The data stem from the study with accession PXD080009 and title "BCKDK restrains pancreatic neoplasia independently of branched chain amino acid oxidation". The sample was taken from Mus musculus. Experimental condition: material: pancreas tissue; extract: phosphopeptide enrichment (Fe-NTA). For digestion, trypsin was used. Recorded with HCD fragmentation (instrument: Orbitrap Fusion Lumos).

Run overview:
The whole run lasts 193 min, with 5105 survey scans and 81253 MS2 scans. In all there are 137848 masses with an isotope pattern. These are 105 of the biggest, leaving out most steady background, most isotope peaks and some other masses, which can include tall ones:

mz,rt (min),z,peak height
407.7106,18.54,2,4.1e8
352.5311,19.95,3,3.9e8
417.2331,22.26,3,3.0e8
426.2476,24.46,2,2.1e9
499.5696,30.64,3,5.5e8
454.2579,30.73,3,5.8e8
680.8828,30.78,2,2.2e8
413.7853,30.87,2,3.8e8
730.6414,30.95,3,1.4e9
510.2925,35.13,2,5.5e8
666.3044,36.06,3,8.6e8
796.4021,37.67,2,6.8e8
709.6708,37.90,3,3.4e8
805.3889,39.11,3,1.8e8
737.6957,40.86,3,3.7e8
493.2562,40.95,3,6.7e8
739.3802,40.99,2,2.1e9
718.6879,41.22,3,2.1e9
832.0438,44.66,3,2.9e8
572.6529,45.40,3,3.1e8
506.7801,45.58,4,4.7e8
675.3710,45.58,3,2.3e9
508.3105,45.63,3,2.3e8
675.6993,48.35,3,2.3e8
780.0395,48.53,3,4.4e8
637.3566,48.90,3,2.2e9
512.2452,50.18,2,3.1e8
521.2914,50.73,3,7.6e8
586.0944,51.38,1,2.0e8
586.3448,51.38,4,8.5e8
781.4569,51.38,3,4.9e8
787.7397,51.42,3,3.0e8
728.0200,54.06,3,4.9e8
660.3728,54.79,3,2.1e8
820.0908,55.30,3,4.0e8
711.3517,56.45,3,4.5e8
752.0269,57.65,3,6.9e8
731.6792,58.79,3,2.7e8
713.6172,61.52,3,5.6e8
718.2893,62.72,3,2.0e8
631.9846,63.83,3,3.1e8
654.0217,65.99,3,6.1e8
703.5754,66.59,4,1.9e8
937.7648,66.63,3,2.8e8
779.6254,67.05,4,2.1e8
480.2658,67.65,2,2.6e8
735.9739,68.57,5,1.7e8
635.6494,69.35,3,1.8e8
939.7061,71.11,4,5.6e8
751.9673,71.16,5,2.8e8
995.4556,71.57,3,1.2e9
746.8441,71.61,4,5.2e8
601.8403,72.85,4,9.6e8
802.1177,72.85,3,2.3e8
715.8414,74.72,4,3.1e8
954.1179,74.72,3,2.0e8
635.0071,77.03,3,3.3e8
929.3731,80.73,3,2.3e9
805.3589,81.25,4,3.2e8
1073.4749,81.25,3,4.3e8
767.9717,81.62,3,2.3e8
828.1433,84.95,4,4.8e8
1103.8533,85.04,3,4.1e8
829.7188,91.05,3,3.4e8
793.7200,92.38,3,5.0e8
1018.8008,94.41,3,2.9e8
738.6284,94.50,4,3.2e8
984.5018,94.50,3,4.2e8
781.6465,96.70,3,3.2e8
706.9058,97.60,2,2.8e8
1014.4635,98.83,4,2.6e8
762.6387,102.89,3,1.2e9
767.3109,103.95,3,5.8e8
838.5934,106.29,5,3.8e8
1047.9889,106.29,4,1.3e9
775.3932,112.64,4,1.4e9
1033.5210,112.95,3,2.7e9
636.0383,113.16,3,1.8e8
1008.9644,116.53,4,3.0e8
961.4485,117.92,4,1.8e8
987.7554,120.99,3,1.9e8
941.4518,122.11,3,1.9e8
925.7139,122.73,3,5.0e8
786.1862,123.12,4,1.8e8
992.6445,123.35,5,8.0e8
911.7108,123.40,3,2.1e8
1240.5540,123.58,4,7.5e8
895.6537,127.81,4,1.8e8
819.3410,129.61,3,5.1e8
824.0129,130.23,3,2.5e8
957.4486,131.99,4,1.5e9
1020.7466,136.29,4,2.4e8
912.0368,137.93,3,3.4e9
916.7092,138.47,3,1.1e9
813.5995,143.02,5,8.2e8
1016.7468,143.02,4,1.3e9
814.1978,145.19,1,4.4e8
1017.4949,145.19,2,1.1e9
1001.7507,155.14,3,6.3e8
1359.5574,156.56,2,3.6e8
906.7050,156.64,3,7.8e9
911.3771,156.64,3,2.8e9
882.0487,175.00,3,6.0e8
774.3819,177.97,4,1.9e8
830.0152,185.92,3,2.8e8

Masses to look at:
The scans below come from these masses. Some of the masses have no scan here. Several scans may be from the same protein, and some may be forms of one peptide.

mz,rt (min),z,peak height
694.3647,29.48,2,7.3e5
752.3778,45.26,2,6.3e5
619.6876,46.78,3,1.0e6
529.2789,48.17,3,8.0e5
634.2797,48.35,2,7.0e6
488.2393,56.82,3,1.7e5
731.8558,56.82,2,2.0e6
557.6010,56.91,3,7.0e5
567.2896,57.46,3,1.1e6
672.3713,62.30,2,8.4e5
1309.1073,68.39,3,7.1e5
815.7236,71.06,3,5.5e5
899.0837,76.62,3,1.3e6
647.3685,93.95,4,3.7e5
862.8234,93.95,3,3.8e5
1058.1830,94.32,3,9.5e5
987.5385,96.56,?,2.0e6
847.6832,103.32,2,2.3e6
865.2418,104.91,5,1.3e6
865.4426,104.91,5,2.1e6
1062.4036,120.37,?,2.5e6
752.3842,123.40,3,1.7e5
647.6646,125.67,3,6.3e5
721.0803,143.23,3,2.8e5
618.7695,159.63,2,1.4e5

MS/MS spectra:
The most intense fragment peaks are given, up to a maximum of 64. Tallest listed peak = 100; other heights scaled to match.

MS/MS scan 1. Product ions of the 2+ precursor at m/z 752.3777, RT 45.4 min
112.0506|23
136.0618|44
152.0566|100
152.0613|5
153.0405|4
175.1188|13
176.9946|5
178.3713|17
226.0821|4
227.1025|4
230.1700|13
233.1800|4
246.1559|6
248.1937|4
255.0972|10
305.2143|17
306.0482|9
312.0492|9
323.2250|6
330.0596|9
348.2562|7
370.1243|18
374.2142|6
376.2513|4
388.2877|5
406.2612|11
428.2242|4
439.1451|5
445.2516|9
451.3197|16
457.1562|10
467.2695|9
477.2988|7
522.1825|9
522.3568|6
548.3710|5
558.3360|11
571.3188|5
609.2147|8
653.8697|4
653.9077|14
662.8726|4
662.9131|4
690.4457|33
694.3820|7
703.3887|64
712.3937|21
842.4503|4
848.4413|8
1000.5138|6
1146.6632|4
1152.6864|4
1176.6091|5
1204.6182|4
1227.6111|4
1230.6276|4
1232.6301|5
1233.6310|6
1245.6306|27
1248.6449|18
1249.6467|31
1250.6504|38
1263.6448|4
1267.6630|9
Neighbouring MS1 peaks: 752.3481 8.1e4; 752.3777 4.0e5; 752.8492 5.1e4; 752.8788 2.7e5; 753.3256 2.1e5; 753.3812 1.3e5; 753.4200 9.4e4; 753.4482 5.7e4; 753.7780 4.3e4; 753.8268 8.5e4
Potential peptides: {"[+304.2071]-TAST[+79.9663]NSIAQAR": "toss-up", "[+304.2071]-TASTNS[+79.9663]IAQAR": "toss-up", "[+304.2071]-TAS[+79.9663]TNSIAQAR": "long shot"}
Too few site-determining ions to place the modification firmly.
From: Guanine nucleotide-binding protein G(I)/G(S)/G(O) subunit gamma-12 (Gng12, Q9DAS9)
Interpreted peaks (top candidate):
175.1188,y1
246.1559,y2
305.2143,cleaved tag
374.2142,y3
406.2612,b1
428.2242,y4-NH3
445.2516,y4
477.2988,b2
558.3360,y5
703.3887,parent-H3PO4 2+
842.4503,y8-H3PO4
848.4413,b6-H3PO4
1000.5138,y10-H3PO4

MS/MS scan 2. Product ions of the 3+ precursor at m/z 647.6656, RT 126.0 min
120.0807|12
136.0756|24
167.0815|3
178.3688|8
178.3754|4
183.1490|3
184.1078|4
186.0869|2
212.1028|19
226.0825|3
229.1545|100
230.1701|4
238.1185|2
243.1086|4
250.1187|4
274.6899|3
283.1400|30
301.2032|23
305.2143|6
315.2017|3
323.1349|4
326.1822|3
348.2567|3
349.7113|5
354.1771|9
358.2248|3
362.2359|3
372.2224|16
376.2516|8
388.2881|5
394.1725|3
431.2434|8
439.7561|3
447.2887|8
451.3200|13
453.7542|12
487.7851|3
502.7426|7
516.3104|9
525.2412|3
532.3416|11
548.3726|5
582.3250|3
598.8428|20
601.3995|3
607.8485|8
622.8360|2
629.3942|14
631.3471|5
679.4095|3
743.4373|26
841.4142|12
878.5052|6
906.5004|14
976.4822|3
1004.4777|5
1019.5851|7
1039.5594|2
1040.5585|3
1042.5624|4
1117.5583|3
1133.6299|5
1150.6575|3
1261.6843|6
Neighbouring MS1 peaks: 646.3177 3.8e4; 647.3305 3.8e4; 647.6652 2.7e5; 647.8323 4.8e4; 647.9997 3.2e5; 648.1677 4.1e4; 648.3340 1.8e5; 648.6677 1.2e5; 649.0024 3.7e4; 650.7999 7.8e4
Potential peptides: {"[+304.2071]-AAS[+79.9663]LNYLNQPNAAPL": "near certain"}
From: Kinesin light chain 4 (Klc4, Q9DBS5)
Interpreted peaks:
136.0756,immonium Y
184.1078,int PN-CO
186.0869,int NA
212.1028,int PN
229.1545,y2
243.1086,int NQ
283.1400,int PNA
305.2143,cleaved tag
348.2567,a1
354.1771,int PNAA
376.2516,b1
447.2887,b2
516.3104,b3-H3PO4
582.3250,y6
629.3942,b4-H3PO4
743.4373,b5-H3PO4
841.4142,b5
906.5004,b6-H3PO4
976.4822,a6
1004.4777,b6
1019.5851,b7-H3PO4
1117.5583,b7
1133.6299,b8-H3PO4
1261.6843,b9-H3PO4

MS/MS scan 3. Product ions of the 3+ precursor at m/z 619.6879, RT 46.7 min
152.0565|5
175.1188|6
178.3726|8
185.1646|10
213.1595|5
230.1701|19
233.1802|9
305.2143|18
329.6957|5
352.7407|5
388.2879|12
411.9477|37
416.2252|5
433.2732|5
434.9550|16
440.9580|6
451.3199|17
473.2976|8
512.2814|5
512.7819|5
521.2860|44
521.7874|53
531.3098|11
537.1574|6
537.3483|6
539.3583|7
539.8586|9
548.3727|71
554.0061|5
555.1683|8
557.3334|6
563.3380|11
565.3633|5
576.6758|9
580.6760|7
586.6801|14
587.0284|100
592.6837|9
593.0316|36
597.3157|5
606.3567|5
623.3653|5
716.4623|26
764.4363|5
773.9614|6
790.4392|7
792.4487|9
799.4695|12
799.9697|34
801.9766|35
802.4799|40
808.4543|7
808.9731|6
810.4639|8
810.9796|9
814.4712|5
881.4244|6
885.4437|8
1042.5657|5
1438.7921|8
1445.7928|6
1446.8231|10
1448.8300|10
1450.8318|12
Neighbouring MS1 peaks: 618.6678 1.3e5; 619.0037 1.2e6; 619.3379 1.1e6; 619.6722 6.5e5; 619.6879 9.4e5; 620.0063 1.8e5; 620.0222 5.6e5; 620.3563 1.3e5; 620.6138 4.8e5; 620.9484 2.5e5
Potential peptides: no peptide assigned

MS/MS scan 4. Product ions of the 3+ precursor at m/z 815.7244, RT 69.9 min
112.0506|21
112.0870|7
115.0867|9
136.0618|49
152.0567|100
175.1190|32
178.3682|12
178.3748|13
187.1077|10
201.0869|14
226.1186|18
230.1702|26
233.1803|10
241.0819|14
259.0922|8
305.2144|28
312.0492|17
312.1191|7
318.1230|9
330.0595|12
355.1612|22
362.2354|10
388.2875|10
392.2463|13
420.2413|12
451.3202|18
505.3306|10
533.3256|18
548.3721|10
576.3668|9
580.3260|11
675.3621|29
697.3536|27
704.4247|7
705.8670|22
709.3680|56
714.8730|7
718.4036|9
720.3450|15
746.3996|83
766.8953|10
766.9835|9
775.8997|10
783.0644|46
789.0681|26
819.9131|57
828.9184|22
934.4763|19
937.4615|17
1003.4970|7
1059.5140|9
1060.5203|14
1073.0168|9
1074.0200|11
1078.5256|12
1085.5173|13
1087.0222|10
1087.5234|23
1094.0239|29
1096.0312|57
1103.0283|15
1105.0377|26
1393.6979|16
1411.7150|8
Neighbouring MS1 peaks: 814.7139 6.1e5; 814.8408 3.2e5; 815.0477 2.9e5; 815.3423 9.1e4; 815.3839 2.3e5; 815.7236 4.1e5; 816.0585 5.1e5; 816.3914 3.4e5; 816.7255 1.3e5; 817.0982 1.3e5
Potential peptides: {"[+304.2071]-SSTEPMPPRGS[+79.9663]LTGVQTC[+57.0215]R": "very likely", "[+304.2071]-SSTEPMPPRGSLT[+79.9663]GVQTC[+57.0215]R": "long shot"}
Too few site-determining ions to place the modification firmly.
From: Endosialin (Cd248, Q91V98)
Interpreted peaks (top candidate):
112.0870,immonium R-NH3
175.1190,y1
305.2144,cleaved tag
318.1230,y2-NH3
392.2463,b1
580.3260,b3
705.8670,y13-H3PO4 2+
709.3680,b4
720.3450,y6
783.0644,parent-H3PO4 3+
819.9131,y15-H3PO4 2+
934.4763,y8
937.4615,b6
1003.4970,y9-H3PO4
1060.5203,y10-H3PO4

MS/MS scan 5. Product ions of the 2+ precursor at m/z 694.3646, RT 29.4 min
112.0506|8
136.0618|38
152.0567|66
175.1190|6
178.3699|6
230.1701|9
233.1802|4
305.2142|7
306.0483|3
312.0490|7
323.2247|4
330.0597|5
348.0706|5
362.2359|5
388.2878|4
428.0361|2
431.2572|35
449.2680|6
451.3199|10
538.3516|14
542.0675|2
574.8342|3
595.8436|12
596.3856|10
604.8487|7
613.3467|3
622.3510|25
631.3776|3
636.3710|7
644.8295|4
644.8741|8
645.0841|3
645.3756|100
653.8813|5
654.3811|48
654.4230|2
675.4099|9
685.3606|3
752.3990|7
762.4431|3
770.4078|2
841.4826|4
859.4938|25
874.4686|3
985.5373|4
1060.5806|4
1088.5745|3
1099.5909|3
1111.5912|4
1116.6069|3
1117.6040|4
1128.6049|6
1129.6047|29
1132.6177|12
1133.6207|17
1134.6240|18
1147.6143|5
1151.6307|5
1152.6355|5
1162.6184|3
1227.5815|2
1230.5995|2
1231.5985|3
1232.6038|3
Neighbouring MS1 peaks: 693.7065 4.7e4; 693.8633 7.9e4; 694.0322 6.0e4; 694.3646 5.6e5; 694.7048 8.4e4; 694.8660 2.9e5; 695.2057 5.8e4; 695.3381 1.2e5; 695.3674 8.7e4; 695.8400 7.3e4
Potential peptides: {"[+304.2071]-GS[+79.9663]PSHSK[+304.2071]": "near certain"}
From: Mediator of RNA polymerase II transcription subunit 1 (Med1, Q925J9)
Interpreted peaks:
305.2142,cleaved tag
362.2359,b1
431.2572,b2-H3PO4
451.3199,y1
538.3516,y2
645.3756,parent-H3PO4 2+
675.4099,y3
685.3606,parent-H2O 2+
752.3990,b5-H3PO4
762.4431,y4
841.4826,y5-H2O
859.4938,y5

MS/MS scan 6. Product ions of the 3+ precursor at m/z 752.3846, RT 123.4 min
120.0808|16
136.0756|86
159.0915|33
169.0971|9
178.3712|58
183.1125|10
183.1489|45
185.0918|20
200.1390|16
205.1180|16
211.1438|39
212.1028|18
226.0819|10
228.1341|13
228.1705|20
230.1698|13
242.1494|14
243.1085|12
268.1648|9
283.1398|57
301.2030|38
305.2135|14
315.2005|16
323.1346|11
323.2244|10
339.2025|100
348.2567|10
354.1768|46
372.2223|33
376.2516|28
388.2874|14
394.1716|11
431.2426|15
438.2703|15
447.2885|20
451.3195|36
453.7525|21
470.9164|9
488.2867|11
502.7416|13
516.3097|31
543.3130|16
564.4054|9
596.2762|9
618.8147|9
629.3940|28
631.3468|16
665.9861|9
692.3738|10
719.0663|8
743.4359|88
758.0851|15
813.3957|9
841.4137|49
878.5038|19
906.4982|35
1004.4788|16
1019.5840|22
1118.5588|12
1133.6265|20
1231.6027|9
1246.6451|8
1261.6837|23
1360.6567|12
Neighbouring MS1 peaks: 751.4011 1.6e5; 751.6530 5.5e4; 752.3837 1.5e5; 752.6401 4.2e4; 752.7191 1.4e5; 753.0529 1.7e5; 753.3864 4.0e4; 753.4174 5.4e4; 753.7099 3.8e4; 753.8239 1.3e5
Relative to scan 2, this peptide measures about 314.16 Da heavier. Recurring here: that scan's b1, b2, b5 and b6. Shifted by that mass: that scan's y2 to 543.3130 (y5 here).
Potential peptides: {"[+304.2071]-AAS[+79.9663]LNYLNQPNAAPLQVS": "near certain"}
From: Kinesin light chain 4 (Klc4, Q9DBS5)
Interpreted peaks:
136.0756,immonium Y
205.1180,y2
283.1398,int PNA
305.2135,cleaved tag
339.2025,int PLQ
348.2567,a1
354.1768,int PNAA
376.2516,b1
438.2703,int PLQV
447.2885,b2
516.3097,b3-H3PO4
543.3130,y5
596.2762,b3-H2O
629.3940,b4-H3PO4
743.4359,b5-H3PO4
841.4137,b5
906.4982,b6-H3PO4
1004.4788,b6
1019.5840,b7-H3PO4
1133.6265,b8-H3PO4
1231.6027,b8
1261.6837,b9-H3PO4

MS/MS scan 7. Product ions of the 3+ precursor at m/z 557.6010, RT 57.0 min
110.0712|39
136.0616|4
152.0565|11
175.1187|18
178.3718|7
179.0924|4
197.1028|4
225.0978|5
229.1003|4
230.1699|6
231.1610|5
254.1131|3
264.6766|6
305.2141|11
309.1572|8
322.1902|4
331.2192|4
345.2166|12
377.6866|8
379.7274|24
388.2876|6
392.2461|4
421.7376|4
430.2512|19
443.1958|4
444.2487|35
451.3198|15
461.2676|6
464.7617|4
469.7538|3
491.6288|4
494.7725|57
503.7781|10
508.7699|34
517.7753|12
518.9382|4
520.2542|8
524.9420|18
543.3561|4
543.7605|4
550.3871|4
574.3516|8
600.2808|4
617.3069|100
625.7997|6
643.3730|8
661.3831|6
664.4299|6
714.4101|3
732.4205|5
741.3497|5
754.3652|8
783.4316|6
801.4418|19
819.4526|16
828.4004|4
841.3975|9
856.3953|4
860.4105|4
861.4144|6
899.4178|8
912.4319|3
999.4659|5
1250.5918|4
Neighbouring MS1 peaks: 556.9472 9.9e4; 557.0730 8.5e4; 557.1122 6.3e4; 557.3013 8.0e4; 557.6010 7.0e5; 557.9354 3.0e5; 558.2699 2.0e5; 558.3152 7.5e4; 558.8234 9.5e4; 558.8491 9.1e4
Potential peptides: {"[+304.2071]-SS[+79.9663]LSASHPMVDR": "very likely"}
From: Partitioning defective 3 homolog (Pard3, Q99NH2)
Interpreted peaks:
110.0712,immonium H
175.1187,y1
197.1028,int SH-CO
225.0978,int SH
229.1003,int PM
305.2141,cleaved tag
309.1572,y5 2+
377.6866,y6 2+
392.2461,b1
443.1958,int PMVD
461.2676,b2-H3PO4
520.2542,y4
524.9420,parent-H3PO4 3+
574.3516,b3-H3PO4
600.2808,y5-NH3
617.3069,y5
661.3831,b4-H3PO4
732.4205,b5-H3PO4
741.3497,b4-H2O
754.3652,y6
819.4526,b6-H3PO4
841.3975,y7
899.4178,b6-H2O
912.4319,y8
999.4659,y9

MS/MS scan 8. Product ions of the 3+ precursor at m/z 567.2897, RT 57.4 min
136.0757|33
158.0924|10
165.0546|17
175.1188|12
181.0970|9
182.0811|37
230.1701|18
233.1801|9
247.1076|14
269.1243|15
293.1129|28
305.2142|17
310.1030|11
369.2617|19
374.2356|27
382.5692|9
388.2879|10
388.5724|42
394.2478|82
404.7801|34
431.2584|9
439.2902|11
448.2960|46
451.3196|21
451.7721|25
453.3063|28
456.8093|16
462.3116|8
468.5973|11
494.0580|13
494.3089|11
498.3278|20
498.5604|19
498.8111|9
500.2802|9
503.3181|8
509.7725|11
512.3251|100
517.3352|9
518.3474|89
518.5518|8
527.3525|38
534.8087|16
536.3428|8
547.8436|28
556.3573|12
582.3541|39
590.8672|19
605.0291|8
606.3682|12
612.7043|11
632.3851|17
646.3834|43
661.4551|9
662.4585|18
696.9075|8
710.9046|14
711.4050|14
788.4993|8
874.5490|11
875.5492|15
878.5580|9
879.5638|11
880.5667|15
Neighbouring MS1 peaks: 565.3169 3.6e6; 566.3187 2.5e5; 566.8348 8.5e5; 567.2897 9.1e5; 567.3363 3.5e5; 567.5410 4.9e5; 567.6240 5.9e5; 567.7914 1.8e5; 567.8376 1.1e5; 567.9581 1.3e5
Potential peptides: {"[+304.2071]-K[+304.2071]ASQAS[+79.9663]QEY": "near certain"}
From: Histone H2AX (H2ax, P27661)
Interpreted peaks:
136.0757,immonium Y
182.0811,y1
293.1129,y2-H2O
305.2142,cleaved tag
369.2617,b1 2+
404.7801,b2 2+
439.2902,b3-H2O 2+
448.2960,b3 2+
503.3181,b4-H2O 2+
512.3251,b4 2+
547.8436,b5 2+
582.3541,b6-H3PO4 2+
646.3834,b7-H3PO4 2+
710.9046,b8-H3PO4 2+
711.4050,b8-H3PO4 2+ M+1
878.5580,b3-NH3

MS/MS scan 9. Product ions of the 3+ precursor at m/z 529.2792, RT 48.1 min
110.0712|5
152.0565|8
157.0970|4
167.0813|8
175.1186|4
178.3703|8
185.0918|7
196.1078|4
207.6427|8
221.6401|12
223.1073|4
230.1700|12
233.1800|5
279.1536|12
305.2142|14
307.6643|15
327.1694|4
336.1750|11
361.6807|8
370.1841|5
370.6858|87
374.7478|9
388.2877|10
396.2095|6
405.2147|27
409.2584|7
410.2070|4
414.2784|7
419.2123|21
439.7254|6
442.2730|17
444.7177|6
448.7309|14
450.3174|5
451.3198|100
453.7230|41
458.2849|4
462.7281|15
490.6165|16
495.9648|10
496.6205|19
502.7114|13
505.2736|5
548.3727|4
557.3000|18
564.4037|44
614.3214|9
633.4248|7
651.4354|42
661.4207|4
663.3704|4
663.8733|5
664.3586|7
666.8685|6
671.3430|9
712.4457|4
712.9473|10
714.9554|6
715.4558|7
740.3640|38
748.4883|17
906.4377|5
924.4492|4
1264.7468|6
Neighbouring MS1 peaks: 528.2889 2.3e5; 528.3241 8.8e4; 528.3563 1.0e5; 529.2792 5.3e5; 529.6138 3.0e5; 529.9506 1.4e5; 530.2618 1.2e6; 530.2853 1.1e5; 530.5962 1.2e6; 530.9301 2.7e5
Potential peptides: {"[+304.2071]-HDGGS[+79.9663]PSIK[+304.2071]": "near certain"}
From: Mediator of RNA polymerase II transcription subunit 1 (Med1, Q925J9)
Interpreted peaks:
110.0712,immonium H
157.0970,int PS-CO
167.0813,int PS-H2O
185.0918,int PS
221.6401,b1 2+
279.1536,b2 2+
305.2142,cleaved tag
307.6643,b3 2+
327.1694,b4-H2O 2+
336.1750,b4 2+
370.6858,b5-H3PO4 2+
374.7478,y4 2+
409.2584,y5-H3PO4 2+
414.2784,a1
419.2123,b6-H3PO4 2+
442.2730,b1
451.3198,y1
462.7281,b7-H3PO4 2+
496.6205,parent-H3PO4 3+
502.7114,b7-H2O 2+
557.3000,b2
564.4037,y2
614.3214,b3
633.4248,y3-H2O
651.4354,y3
671.3430,b4
740.3640,b5-H3PO4
748.4883,y4
924.4492,b7-H3PO4

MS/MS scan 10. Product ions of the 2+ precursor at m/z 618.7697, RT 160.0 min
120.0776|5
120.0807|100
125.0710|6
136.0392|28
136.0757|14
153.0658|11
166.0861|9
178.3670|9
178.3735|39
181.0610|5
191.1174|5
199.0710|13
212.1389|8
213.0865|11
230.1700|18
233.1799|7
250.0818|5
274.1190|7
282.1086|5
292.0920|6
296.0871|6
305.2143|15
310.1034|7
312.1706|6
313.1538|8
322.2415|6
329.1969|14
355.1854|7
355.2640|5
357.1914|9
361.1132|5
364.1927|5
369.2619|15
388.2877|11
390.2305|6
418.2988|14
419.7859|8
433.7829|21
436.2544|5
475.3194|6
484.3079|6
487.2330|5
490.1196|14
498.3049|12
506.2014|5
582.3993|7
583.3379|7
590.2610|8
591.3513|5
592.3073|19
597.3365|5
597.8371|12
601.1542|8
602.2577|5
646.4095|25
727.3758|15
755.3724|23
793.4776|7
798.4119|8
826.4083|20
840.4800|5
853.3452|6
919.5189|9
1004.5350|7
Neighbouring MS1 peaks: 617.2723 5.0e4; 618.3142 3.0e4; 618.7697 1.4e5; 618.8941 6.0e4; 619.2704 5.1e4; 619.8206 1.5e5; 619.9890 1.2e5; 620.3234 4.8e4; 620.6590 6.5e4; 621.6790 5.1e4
Potential peptides: {"[+304.2071]-MS[+79.9663]SYAFF": "toss-up", "[+304.2071]-MSS[+79.9663]YAFF": "toss-up"}
Too few site-determining ions to place the modification firmly.
From: High mobility group protein B1 (Hmgb1, P63158) (or a close relative)
Interpreted peaks (top candidate):
120.0807,immonium F
136.0757,immonium Y
166.0861,y1
305.2143,cleaved tag
313.1538,y2
436.2544,b1
592.3073,b3-H3PO4
755.3724,b4-H3PO4
826.4083,b5-H3PO4
853.3452,b4

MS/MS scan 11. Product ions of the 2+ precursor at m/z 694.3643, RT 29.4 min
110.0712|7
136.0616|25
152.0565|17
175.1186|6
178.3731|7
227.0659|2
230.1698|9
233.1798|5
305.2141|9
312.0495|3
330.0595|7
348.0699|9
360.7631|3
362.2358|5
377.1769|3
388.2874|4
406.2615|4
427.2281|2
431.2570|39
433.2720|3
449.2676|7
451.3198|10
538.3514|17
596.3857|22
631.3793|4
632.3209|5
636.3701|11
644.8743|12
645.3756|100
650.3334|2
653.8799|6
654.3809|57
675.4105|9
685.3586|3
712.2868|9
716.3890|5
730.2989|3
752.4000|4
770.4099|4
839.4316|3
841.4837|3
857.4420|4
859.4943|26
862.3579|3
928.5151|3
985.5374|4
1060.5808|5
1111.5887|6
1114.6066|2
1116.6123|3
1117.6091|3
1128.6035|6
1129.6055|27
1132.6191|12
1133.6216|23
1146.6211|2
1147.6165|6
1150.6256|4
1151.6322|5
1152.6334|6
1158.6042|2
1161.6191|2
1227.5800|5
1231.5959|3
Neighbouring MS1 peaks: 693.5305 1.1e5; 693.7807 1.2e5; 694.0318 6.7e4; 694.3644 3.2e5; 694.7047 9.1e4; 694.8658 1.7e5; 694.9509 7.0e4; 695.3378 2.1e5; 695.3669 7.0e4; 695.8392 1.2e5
Same precursor as scan 5 and at about the same time. Recurring here: that scan's b1, y1, y2, y3 and y5.
Potential peptides: {"[+304.2071]-GS[+79.9663]PSHSK[+304.2071]": "near certain"}
From: Mediator of RNA polymerase II transcription subunit 1 (Med1, Q925J9)
Interpreted peaks:
110.0712,immonium H
305.2141,cleaved tag
362.2358,b1
431.2570,b2-H3PO4
451.3198,y1
538.3514,y2
645.3756,parent-H3PO4 2+
675.4105,y3
685.3586,parent-H2O 2+
752.4000,b5-H3PO4
839.4316,b6-H3PO4
841.4837,y5-H2O
859.4943,y5
928.5151,y6-H3PO4

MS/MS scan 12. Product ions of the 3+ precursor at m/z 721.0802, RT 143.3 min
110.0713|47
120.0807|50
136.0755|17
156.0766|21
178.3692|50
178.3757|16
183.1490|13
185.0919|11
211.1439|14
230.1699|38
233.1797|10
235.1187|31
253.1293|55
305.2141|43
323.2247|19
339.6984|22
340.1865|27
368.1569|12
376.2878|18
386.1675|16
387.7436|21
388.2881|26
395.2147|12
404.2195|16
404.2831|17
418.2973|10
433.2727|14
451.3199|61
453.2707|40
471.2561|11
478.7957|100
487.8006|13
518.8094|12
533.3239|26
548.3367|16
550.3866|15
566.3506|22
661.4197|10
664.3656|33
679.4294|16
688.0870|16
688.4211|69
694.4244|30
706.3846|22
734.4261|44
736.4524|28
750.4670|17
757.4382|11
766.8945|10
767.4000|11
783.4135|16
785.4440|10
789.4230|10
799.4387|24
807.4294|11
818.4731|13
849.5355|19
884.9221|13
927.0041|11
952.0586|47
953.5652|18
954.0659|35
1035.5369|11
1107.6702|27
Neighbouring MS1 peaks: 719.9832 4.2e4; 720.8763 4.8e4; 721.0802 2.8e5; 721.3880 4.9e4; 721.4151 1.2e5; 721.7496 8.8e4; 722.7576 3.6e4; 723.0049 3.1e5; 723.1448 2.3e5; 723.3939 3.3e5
Potential peptides: {"[+304.2071]-LAERLS[+79.9663]PFLAEVK[+304.2071]": "near certain"}
From: Trinucleotide repeat-containing gene 18 protein (Tnrc18, Q80WC3)
Interpreted peaks:
120.0807,immonium F
305.2141,cleaved tag
387.7436,b4 2+
418.2973,b1
451.3199,y1
478.7957,b6-H3PO4 2+
550.3866,y2
661.4197,y3-H2O
679.4294,y3
688.4211,parent-H3PO4 3+
706.3846,b9 2+
750.4670,y4
1107.6702,y7

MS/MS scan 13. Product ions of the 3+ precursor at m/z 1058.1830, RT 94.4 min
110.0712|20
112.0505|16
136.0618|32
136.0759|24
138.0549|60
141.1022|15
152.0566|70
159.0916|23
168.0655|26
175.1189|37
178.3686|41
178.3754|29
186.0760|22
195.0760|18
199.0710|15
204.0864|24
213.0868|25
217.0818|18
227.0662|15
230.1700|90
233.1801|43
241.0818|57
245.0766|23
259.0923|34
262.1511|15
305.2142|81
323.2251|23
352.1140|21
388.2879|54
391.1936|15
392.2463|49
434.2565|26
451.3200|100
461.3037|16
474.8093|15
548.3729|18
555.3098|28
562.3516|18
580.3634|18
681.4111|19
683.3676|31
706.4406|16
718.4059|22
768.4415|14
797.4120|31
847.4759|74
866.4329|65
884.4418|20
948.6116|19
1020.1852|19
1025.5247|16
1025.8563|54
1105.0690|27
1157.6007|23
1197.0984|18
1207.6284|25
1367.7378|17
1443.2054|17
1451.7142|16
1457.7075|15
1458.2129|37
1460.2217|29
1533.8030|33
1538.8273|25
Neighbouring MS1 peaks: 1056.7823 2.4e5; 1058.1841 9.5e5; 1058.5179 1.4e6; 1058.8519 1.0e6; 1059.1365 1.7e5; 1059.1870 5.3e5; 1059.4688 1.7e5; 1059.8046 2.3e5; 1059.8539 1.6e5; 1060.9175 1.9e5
Potential peptides: {"[+304.2071]-SYQNS[+79.9663]PSSEDGIRPLPEYSTEK[+304.2071]": "likely", "[+304.2071]-SYQNSPSS[+79.9663]EDGIRPLPEYSTEK[+304.2071]": "long shot", "[+304.2071]-SYQNSPS[+79.9663]SEDGIRPLPEYSTEK[+304.2071]": "long shot"}
Too few site-determining ions to place the modification firmly.
From: Mediator of RNA polymerase II transcription subunit 1 (Med1, Q925J9)
Interpreted peaks (top candidate):
136.0759,immonium Y
305.2142,cleaved tag
392.2463,b1
451.3200,y1
555.3098,b2
562.3516,y2-H2O
580.3634,y2
681.4111,y3
683.3676,b3
768.4415,y4
797.4120,b4
847.4759,y12 2+
866.4329,b5-H3PO4
1025.5247,parent-H3PO4 3+
1025.8563,parent-H3PO4 3+ M+1
1105.0690,y17 2+
1157.6007,y7
1367.7378,y9

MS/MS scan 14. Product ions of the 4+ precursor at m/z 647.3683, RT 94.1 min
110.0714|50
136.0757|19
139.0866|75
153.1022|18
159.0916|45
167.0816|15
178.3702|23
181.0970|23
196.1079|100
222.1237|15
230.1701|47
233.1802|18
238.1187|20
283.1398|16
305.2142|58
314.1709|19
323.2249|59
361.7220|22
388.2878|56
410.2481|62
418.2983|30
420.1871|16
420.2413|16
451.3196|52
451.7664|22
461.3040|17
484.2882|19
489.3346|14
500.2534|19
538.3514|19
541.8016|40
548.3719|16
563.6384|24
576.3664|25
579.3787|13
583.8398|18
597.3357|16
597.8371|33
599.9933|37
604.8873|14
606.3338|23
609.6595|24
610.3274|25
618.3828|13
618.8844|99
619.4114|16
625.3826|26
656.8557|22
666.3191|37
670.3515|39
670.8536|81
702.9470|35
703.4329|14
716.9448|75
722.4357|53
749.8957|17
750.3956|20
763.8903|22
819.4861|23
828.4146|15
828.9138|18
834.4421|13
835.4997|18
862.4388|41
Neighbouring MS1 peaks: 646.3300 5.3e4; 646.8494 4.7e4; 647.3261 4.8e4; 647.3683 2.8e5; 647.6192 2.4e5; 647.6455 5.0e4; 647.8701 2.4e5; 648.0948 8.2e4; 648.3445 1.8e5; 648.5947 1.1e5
Potential peptides: {"[+304.2071]-LASPMK[+304.2071]PVPGT[+79.9663]PPSSK[+304.2071]": "near certain"}
From: Mediator of RNA polymerase II transcription subunit 1 (Med1, Q925J9)
Interpreted peaks:
305.2142,cleaved tag
361.7220,y4 2+
410.2481,y5 2+
418.2983,b1
451.3196,y1
451.7664,y6-H3PO4 2+
489.3346,b2
538.3514,y2
548.3719,a3
576.3664,b3
618.8844,b6 2+
625.3826,y3
716.9448,b8 2+
722.4357,y4
819.4861,y5
835.4997,b11-H3PO4 2+

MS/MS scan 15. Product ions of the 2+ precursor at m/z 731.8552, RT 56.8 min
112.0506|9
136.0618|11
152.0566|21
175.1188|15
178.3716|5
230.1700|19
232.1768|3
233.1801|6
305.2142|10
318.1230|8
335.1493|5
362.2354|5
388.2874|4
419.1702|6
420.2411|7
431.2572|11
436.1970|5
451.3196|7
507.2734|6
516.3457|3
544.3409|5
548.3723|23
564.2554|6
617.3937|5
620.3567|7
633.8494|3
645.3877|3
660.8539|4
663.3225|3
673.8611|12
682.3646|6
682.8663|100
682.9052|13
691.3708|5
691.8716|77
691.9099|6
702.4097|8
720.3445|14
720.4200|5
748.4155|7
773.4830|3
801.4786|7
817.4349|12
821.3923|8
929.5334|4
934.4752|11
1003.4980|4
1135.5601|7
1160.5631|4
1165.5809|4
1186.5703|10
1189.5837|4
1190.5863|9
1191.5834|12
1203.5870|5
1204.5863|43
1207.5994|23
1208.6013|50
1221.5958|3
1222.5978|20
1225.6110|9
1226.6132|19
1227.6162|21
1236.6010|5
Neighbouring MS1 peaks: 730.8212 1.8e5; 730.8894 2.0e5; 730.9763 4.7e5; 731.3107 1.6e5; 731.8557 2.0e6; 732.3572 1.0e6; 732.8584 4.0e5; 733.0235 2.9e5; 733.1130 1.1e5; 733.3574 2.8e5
Against scan 4, this peptide measures about 982.46 Da lighter. Shared peaks include scan 4's y1, y6 and y8.
Potential peptides: {"[+304.2071]-GS[+79.9663]LTGVQTC[+57.0215]R": "near certain"}
From: Endosialin (Cd248, Q91V98)
Interpreted peaks:
175.1188,y1
305.2142,cleaved tag
318.1230,y2-NH3
335.1493,y2
362.2354,b1
419.1702,y3-NH3
431.2572,b2-H3PO4
436.1970,y3
544.3409,b3-H3PO4
564.2554,y4
645.3877,b4-H3PO4
663.3225,y5
682.8663,parent-H3PO4 2+
702.4097,b5-H3PO4
720.3445,y6
801.4786,b6-H3PO4
821.3923,y7
929.5334,b7-H3PO4
934.4752,y8
1003.4980,y9-H3PO4

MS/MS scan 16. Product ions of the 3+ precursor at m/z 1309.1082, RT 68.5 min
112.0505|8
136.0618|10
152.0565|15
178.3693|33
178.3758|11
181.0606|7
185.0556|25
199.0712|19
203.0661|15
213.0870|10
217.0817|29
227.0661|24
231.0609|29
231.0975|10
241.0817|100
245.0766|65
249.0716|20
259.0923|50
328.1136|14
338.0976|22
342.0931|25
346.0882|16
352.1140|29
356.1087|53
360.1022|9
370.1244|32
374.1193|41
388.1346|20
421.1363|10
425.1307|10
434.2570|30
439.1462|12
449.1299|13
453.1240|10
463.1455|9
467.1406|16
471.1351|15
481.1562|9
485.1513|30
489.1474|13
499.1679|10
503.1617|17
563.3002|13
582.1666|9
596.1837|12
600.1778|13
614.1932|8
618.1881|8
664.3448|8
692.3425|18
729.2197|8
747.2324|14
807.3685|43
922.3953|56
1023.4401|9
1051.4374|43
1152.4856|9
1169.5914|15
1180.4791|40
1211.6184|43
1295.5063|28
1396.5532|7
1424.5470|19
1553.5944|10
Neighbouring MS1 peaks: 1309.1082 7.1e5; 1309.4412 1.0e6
Potential peptides: {"[+304.2071]-EEEDDEEDEEDEEEEEEEEDEDEEEDDDD": "very likely"}
From: High mobility group protein B1 (Hmgb1, P63158)
Interpreted peaks:
231.0609,y2-H2O
249.0716,y2
342.0931,int EDD-H2O
346.0882,y3-H2O
356.1087,int EED-H2O
360.1022,int EDD
370.1244,int EEE-H2O
374.1193,int EED
388.1346,int EEE
434.2570,b1
489.1474,int EEDD
503.1617,int EEDE
563.3002,b2
664.3448,a3
692.3425,b3
807.3685,b4
922.3953,b5
1023.4401,a6
1051.4374,b6
1152.4856,a7
1180.4791,b7
1295.5063,b8
1396.5532,a9
1424.5470,b9
1553.5944,b10

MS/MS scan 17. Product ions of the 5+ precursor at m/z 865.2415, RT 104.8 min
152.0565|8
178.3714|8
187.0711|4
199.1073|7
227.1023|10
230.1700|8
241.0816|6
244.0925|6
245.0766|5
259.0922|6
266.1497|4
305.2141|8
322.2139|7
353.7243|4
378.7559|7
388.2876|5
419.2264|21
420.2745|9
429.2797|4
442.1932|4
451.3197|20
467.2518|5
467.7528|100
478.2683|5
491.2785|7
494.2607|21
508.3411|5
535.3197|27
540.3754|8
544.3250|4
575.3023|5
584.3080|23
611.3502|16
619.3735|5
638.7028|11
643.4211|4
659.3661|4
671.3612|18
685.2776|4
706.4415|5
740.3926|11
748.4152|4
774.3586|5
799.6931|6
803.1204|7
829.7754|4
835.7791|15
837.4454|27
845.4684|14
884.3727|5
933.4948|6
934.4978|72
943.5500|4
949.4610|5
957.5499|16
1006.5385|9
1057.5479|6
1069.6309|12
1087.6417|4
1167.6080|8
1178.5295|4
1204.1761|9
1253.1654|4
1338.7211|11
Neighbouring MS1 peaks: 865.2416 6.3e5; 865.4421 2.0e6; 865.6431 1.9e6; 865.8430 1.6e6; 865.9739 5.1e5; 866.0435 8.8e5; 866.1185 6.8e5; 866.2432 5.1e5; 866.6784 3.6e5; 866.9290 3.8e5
Potential peptides: {"[+304.2071]-RLS[+79.9663]LTPDPEK[+304.2071]GEPPALDPESQGGEAQPPEC[+57.0215]K[+304.2071]": "very likely"}
From: FK506-binding protein 15 (Fkbp15, Q6P9Q6)
Interpreted peaks:
187.0711,int GE
199.1073,int TP
227.1023,int PE
244.0925,int GGE
266.1497,int PPA
305.2141,cleaved tag
322.2139,b3-H3PO4 2+
378.7559,b4-H3PO4 2+
419.2264,y4 2+
429.2797,b5-H3PO4 2+
442.1932,int PESQ
451.3197,y1
467.7528,y5 2+
478.2683,b5 2+
494.2607,int PPALD
535.3197,b7-H3PO4 2+
575.3023,b7-H2O 2+
584.3080,b7 2+
611.3502,y2
619.3735,int EK[+304.2071]G
643.4211,b3-H3PO4
671.3612,b12 3+
740.3926,y3
748.4152,int EK[+304.2071]GE
835.7791,b17 3+
837.4454,y4
845.4684,int PEK[+304.2071]GE
934.4978,y5
957.5499,b12-H3PO4 2+
1006.5385,b12 2+
1069.6309,b7-H3PO4
1167.6080,b7
1204.1761,b17-H3PO4 2+
1253.1654,b17 2+

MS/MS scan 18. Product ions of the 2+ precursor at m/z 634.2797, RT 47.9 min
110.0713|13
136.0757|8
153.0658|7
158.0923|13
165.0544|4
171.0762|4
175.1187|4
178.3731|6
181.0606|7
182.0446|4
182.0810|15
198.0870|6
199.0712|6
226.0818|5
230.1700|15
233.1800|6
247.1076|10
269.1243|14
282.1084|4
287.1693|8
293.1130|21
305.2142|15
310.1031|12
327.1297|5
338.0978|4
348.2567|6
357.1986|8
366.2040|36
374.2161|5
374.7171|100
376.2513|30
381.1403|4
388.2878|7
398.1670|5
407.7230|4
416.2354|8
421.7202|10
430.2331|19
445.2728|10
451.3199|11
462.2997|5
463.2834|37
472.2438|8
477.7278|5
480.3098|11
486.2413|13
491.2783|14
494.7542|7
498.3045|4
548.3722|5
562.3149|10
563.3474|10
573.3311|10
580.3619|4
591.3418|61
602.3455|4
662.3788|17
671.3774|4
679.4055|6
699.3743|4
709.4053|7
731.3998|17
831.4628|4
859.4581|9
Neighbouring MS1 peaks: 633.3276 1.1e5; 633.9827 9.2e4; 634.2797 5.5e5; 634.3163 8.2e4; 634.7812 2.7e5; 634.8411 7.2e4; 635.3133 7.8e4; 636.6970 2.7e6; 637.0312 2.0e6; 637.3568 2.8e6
Potential peptides: {"[+304.2071]-ASQAS[+79.9663]QEY": "near certain"}
From: Histone H2AX (H2ax, P27661)
Interpreted peaks:
136.0757,immonium Y
182.0810,y1
293.1130,y2-H2O
305.2142,cleaved tag
348.2567,a1
376.2513,b1
445.2728,b2-H2O
463.2834,b2
563.3474,a3
573.3311,b3-H2O
591.3418,b3
662.3788,b4
731.3998,b5-H3PO4
859.4581,b6-H3PO4

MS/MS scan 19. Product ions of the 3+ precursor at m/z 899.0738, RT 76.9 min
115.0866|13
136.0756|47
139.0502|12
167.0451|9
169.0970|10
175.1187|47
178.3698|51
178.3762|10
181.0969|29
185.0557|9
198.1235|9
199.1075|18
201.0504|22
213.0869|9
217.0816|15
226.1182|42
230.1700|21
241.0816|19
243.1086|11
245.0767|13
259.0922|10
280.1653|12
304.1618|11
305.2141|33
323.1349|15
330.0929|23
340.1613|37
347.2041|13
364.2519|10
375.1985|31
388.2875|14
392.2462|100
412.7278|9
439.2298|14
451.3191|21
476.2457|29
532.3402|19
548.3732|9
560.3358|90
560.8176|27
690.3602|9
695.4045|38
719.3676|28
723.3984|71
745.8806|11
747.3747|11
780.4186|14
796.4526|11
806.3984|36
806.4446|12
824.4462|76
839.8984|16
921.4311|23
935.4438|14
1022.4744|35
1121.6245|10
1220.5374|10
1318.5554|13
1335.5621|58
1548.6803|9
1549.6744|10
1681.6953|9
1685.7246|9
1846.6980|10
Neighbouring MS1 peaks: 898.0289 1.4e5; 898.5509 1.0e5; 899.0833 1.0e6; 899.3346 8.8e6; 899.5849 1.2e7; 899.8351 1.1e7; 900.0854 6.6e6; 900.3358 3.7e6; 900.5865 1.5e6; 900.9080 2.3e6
Potential peptides: {"[+304.2071]-SPAYTPQNVDS[+79.9663]ESESGSSIAER": "very likely"}
From: Mediator of RNA polymerase II transcription subunit 1 (Med1, Q925J9)
Interpreted peaks:
136.0756,immonium Y
169.0970,int PA
175.1187,y1
181.0969,int TP-H2O
198.1235,int PQ-CO
199.1075,int TP
217.0816,int ES
226.1182,int PQ
243.1086,int QN
304.1618,y2
305.2141,cleaved tag
340.1613,int PQN
364.2519,a1
375.1985,y3
392.2462,b1
439.2298,int PQNV
532.3402,a3
560.3358,b3
695.4045,a4
719.3676,y7
723.3984,b4
796.4526,a5
806.3984,y8
824.4462,b5
935.4438,y9
1022.4744,y10
1220.5374,y12-H3PO4
1335.5621,y13-H3PO4
1548.6803,y15-H3PO4
1549.6744,y15-H3PO4 M+1

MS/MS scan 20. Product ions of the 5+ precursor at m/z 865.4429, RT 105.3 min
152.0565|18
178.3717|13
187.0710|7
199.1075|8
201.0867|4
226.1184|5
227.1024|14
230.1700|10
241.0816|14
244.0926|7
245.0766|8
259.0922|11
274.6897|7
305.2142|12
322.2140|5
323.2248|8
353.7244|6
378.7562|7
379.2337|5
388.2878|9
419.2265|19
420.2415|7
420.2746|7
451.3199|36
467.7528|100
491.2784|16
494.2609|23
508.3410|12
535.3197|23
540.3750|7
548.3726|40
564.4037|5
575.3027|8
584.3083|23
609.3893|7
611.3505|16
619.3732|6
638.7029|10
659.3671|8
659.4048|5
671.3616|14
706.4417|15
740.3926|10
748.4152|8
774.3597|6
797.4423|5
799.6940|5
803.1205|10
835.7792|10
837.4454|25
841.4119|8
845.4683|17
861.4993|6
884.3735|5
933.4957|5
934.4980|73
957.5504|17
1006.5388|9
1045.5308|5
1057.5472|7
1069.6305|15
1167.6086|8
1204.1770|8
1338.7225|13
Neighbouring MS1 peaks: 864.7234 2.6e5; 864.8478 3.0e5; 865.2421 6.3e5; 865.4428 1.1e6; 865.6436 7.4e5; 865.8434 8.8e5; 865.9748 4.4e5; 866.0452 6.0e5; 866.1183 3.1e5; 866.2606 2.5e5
Potential peptides: {"[+304.2071]-RLS[+79.9663]LTPDPEK[+304.2071]GEPPALDPESQGGEAQPPEC[+57.0215]K[+304.2071] selected as M+1": "very likely"}
From: FK506-binding protein 15 (Fkbp15, Q6P9Q6)
Interpreted peaks:
187.0710,int GE
199.1075,int TP
201.0867,int EA
226.1184,int QP
227.1024,int PE
244.0926,int GGE
305.2142,cleaved tag
322.2140,b3-H3PO4 2+
378.7562,b4-H3PO4 2+
379.2337,int PPAL
419.2265,y4 2+
451.3199,y1
467.7528,y5 2+
494.2609,int PPALD
535.3197,b7-H3PO4 2+
575.3027,b7-H2O 2+
584.3083,b7 2+
611.3505,y2
619.3732,int EK[+304.2071]G
659.4048,int PEK[+304.2071]
671.3616,b12 3+
740.3926,y3
748.4152,int EK[+304.2071]GE
797.4423,b16 3+
835.7792,b17 3+
837.4454,y4
845.4683,int PEK[+304.2071]GE
933.4957,b11-NH3 2+
934.4980,y5
957.5504,b12-H3PO4 2+
1006.5388,b12 2+
1045.5308,y6-NH3
1069.6305,b7-H3PO4
1167.6086,b7
1204.1770,b17-H3PO4 2+

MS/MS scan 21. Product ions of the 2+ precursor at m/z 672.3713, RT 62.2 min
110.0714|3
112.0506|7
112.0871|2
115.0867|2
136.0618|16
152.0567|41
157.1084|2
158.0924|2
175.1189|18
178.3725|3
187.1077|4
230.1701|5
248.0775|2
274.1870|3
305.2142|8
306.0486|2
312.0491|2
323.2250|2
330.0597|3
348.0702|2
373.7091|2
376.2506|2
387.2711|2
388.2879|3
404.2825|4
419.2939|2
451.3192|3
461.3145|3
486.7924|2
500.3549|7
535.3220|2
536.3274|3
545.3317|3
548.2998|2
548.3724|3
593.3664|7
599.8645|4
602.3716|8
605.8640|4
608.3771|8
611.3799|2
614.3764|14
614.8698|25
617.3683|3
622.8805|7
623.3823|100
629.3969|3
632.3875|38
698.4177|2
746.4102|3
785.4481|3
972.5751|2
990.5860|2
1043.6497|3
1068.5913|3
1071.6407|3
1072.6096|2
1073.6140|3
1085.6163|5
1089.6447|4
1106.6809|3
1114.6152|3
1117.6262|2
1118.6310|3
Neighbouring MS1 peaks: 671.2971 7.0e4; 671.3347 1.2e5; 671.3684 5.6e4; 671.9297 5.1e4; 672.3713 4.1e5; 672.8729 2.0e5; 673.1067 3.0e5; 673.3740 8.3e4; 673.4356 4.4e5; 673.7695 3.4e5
Potential peptides: {"[+304.2071]-RSS[+79.9663]ELLVR": "likely", "[+304.2071]-RS[+79.9663]SELLVR": "long shot"}
Too few site-determining ions to place the modification firmly.
From: Kinesin light chain 4 (Klc4, Q9DBS5)
Interpreted peaks (top candidate):
112.0871,immonium R-NH3
157.1084,y1-H2O
158.0924,y1-NH3
175.1189,y1
274.1870,y2
305.2142,cleaved tag
373.7091,b4-H3PO4 2+
387.2711,y3
461.3145,b1
486.7924,b6-H3PO4 2+
500.3549,y4
536.3274,b7-H3PO4 2+
617.3683,b3-H3PO4
623.3823,parent-H3PO4 2+
629.3969,y5
698.4177,y6-H3PO4
746.4102,b4-H3PO4
785.4481,y7-H3PO4
972.5751,b6-H3PO4
1071.6407,b7-H3PO4

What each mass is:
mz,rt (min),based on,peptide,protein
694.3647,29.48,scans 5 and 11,[+304.2071]-GS[+79.9663]PSHSK[+304.2071],Med1
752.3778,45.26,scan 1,[+304.2071]-TAST[+79.9663]NSIAQAR (site uncertain),Gng12
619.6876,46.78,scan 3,no label,-
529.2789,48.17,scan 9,[+304.2071]-HDGGS[+79.9663]PSIK[+304.2071],Med1
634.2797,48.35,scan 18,[+304.2071]-ASQAS[+79.9663]QEY,H2ax
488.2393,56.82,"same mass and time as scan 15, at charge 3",[+304.2071]-GS[+79.9663]LTGVQTC[+57.0215]R,Cd248
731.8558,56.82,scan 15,[+304.2071]-GS[+79.9663]LTGVQTC[+57.0215]R,Cd248
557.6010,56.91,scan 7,[+304.2071]-SS[+79.9663]LSASHPMVDR,Pard3
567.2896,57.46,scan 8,[+304.2071]-K[+304.2071]ASQAS[+79.9663]QEY,H2ax
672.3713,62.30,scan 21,[+304.2071]-RSS[+79.9663]ELLVR (site uncertain),Klc4
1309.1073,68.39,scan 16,[+304.2071]-EEEDDEEDEEDEEEEEEEEDEDEEEDDDD,Hmgb1
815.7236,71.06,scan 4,[+304.2071]-SSTEPMPPRGS[+79.9663]LTGVQTC[+57.0215]R (site uncertain),Cd248
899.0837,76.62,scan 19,[+304.2071]-SPAYTPQNVDS[+79.9663]ESESGSSIAER,Med1
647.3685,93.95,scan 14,[+304.2071]-LASPMK[+304.2071]PVPGT[+79.9663]PPSSK[+304.2071],Med1
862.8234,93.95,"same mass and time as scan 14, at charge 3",[+304.2071]-LASPMK[+304.2071]PVPGT[+79.9663]PPSSK[+304.2071],Med1
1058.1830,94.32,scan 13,[+304.2071]-SYQNS[+79.9663]PSSEDGIRPLPEYSTEK[+304.2071] (site uncertain),Med1
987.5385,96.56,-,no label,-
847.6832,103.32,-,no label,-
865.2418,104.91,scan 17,[+304.2071]-RLS[+79.9663]LTPDPEK[+304.2071]GEPPALDPESQGGEAQPPEC[+57.0215]K[+304.2071],Fkbp15
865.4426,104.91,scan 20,[+304.2071]-RLS[+79.9663]LTPDPEK[+304.2071]GEPPALDPESQGGEAQPPEC[+57.0215]K[+304.2071] selected as M+1,Fkbp15
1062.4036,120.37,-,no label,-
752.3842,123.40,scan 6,[+304.2071]-AAS[+79.9663]LNYLNQPNAAPLQVS,Klc4
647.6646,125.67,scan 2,[+304.2071]-AAS[+79.9663]LNYLNQPNAAPL,Klc4
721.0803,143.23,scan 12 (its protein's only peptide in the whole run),[+304.2071]-LAERLS[+79.9663]PFLAEVK[+304.2071],Tnrc18 (rests on one peptide)
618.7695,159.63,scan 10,[+304.2071]-MS[+79.9663]SYAFF (site uncertain),Hmgb1 (or a close relative)

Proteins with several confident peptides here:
- Scans 2, 6 and 21: 3 peptides of Kinesin light chain 4 (Klc4, Q9DBS5). These scans cover residues 564-571 and 588-605 of its 619 residues.
- Scans 4 and 15: 2 peptides of Endosialin (Cd248, Q91V98). These scans cover residues 744-762 of its 765 residues.
- Scans 5, 9, 11, 13, 14 and 19: 5 peptides of Mediator of RNA polymerase II transcription subunit 1 (Med1, Q925J9). These scans cover residues 1207-1222, 1399-1407 and 1448-1498 of its 1575 residues.
- Scans 8 and 18: 2 peptides of Histone H2AX (H2ax, P27661). These scans cover residues 135-143 of its 143 residues.
- Scans 10 and 16: 2 peptides of High mobility group protein B1 (Hmgb1, P63158). These scans cover residues 13-19 and 186-214 of its 215 residues. 1 of the peptides could also come from a close relative.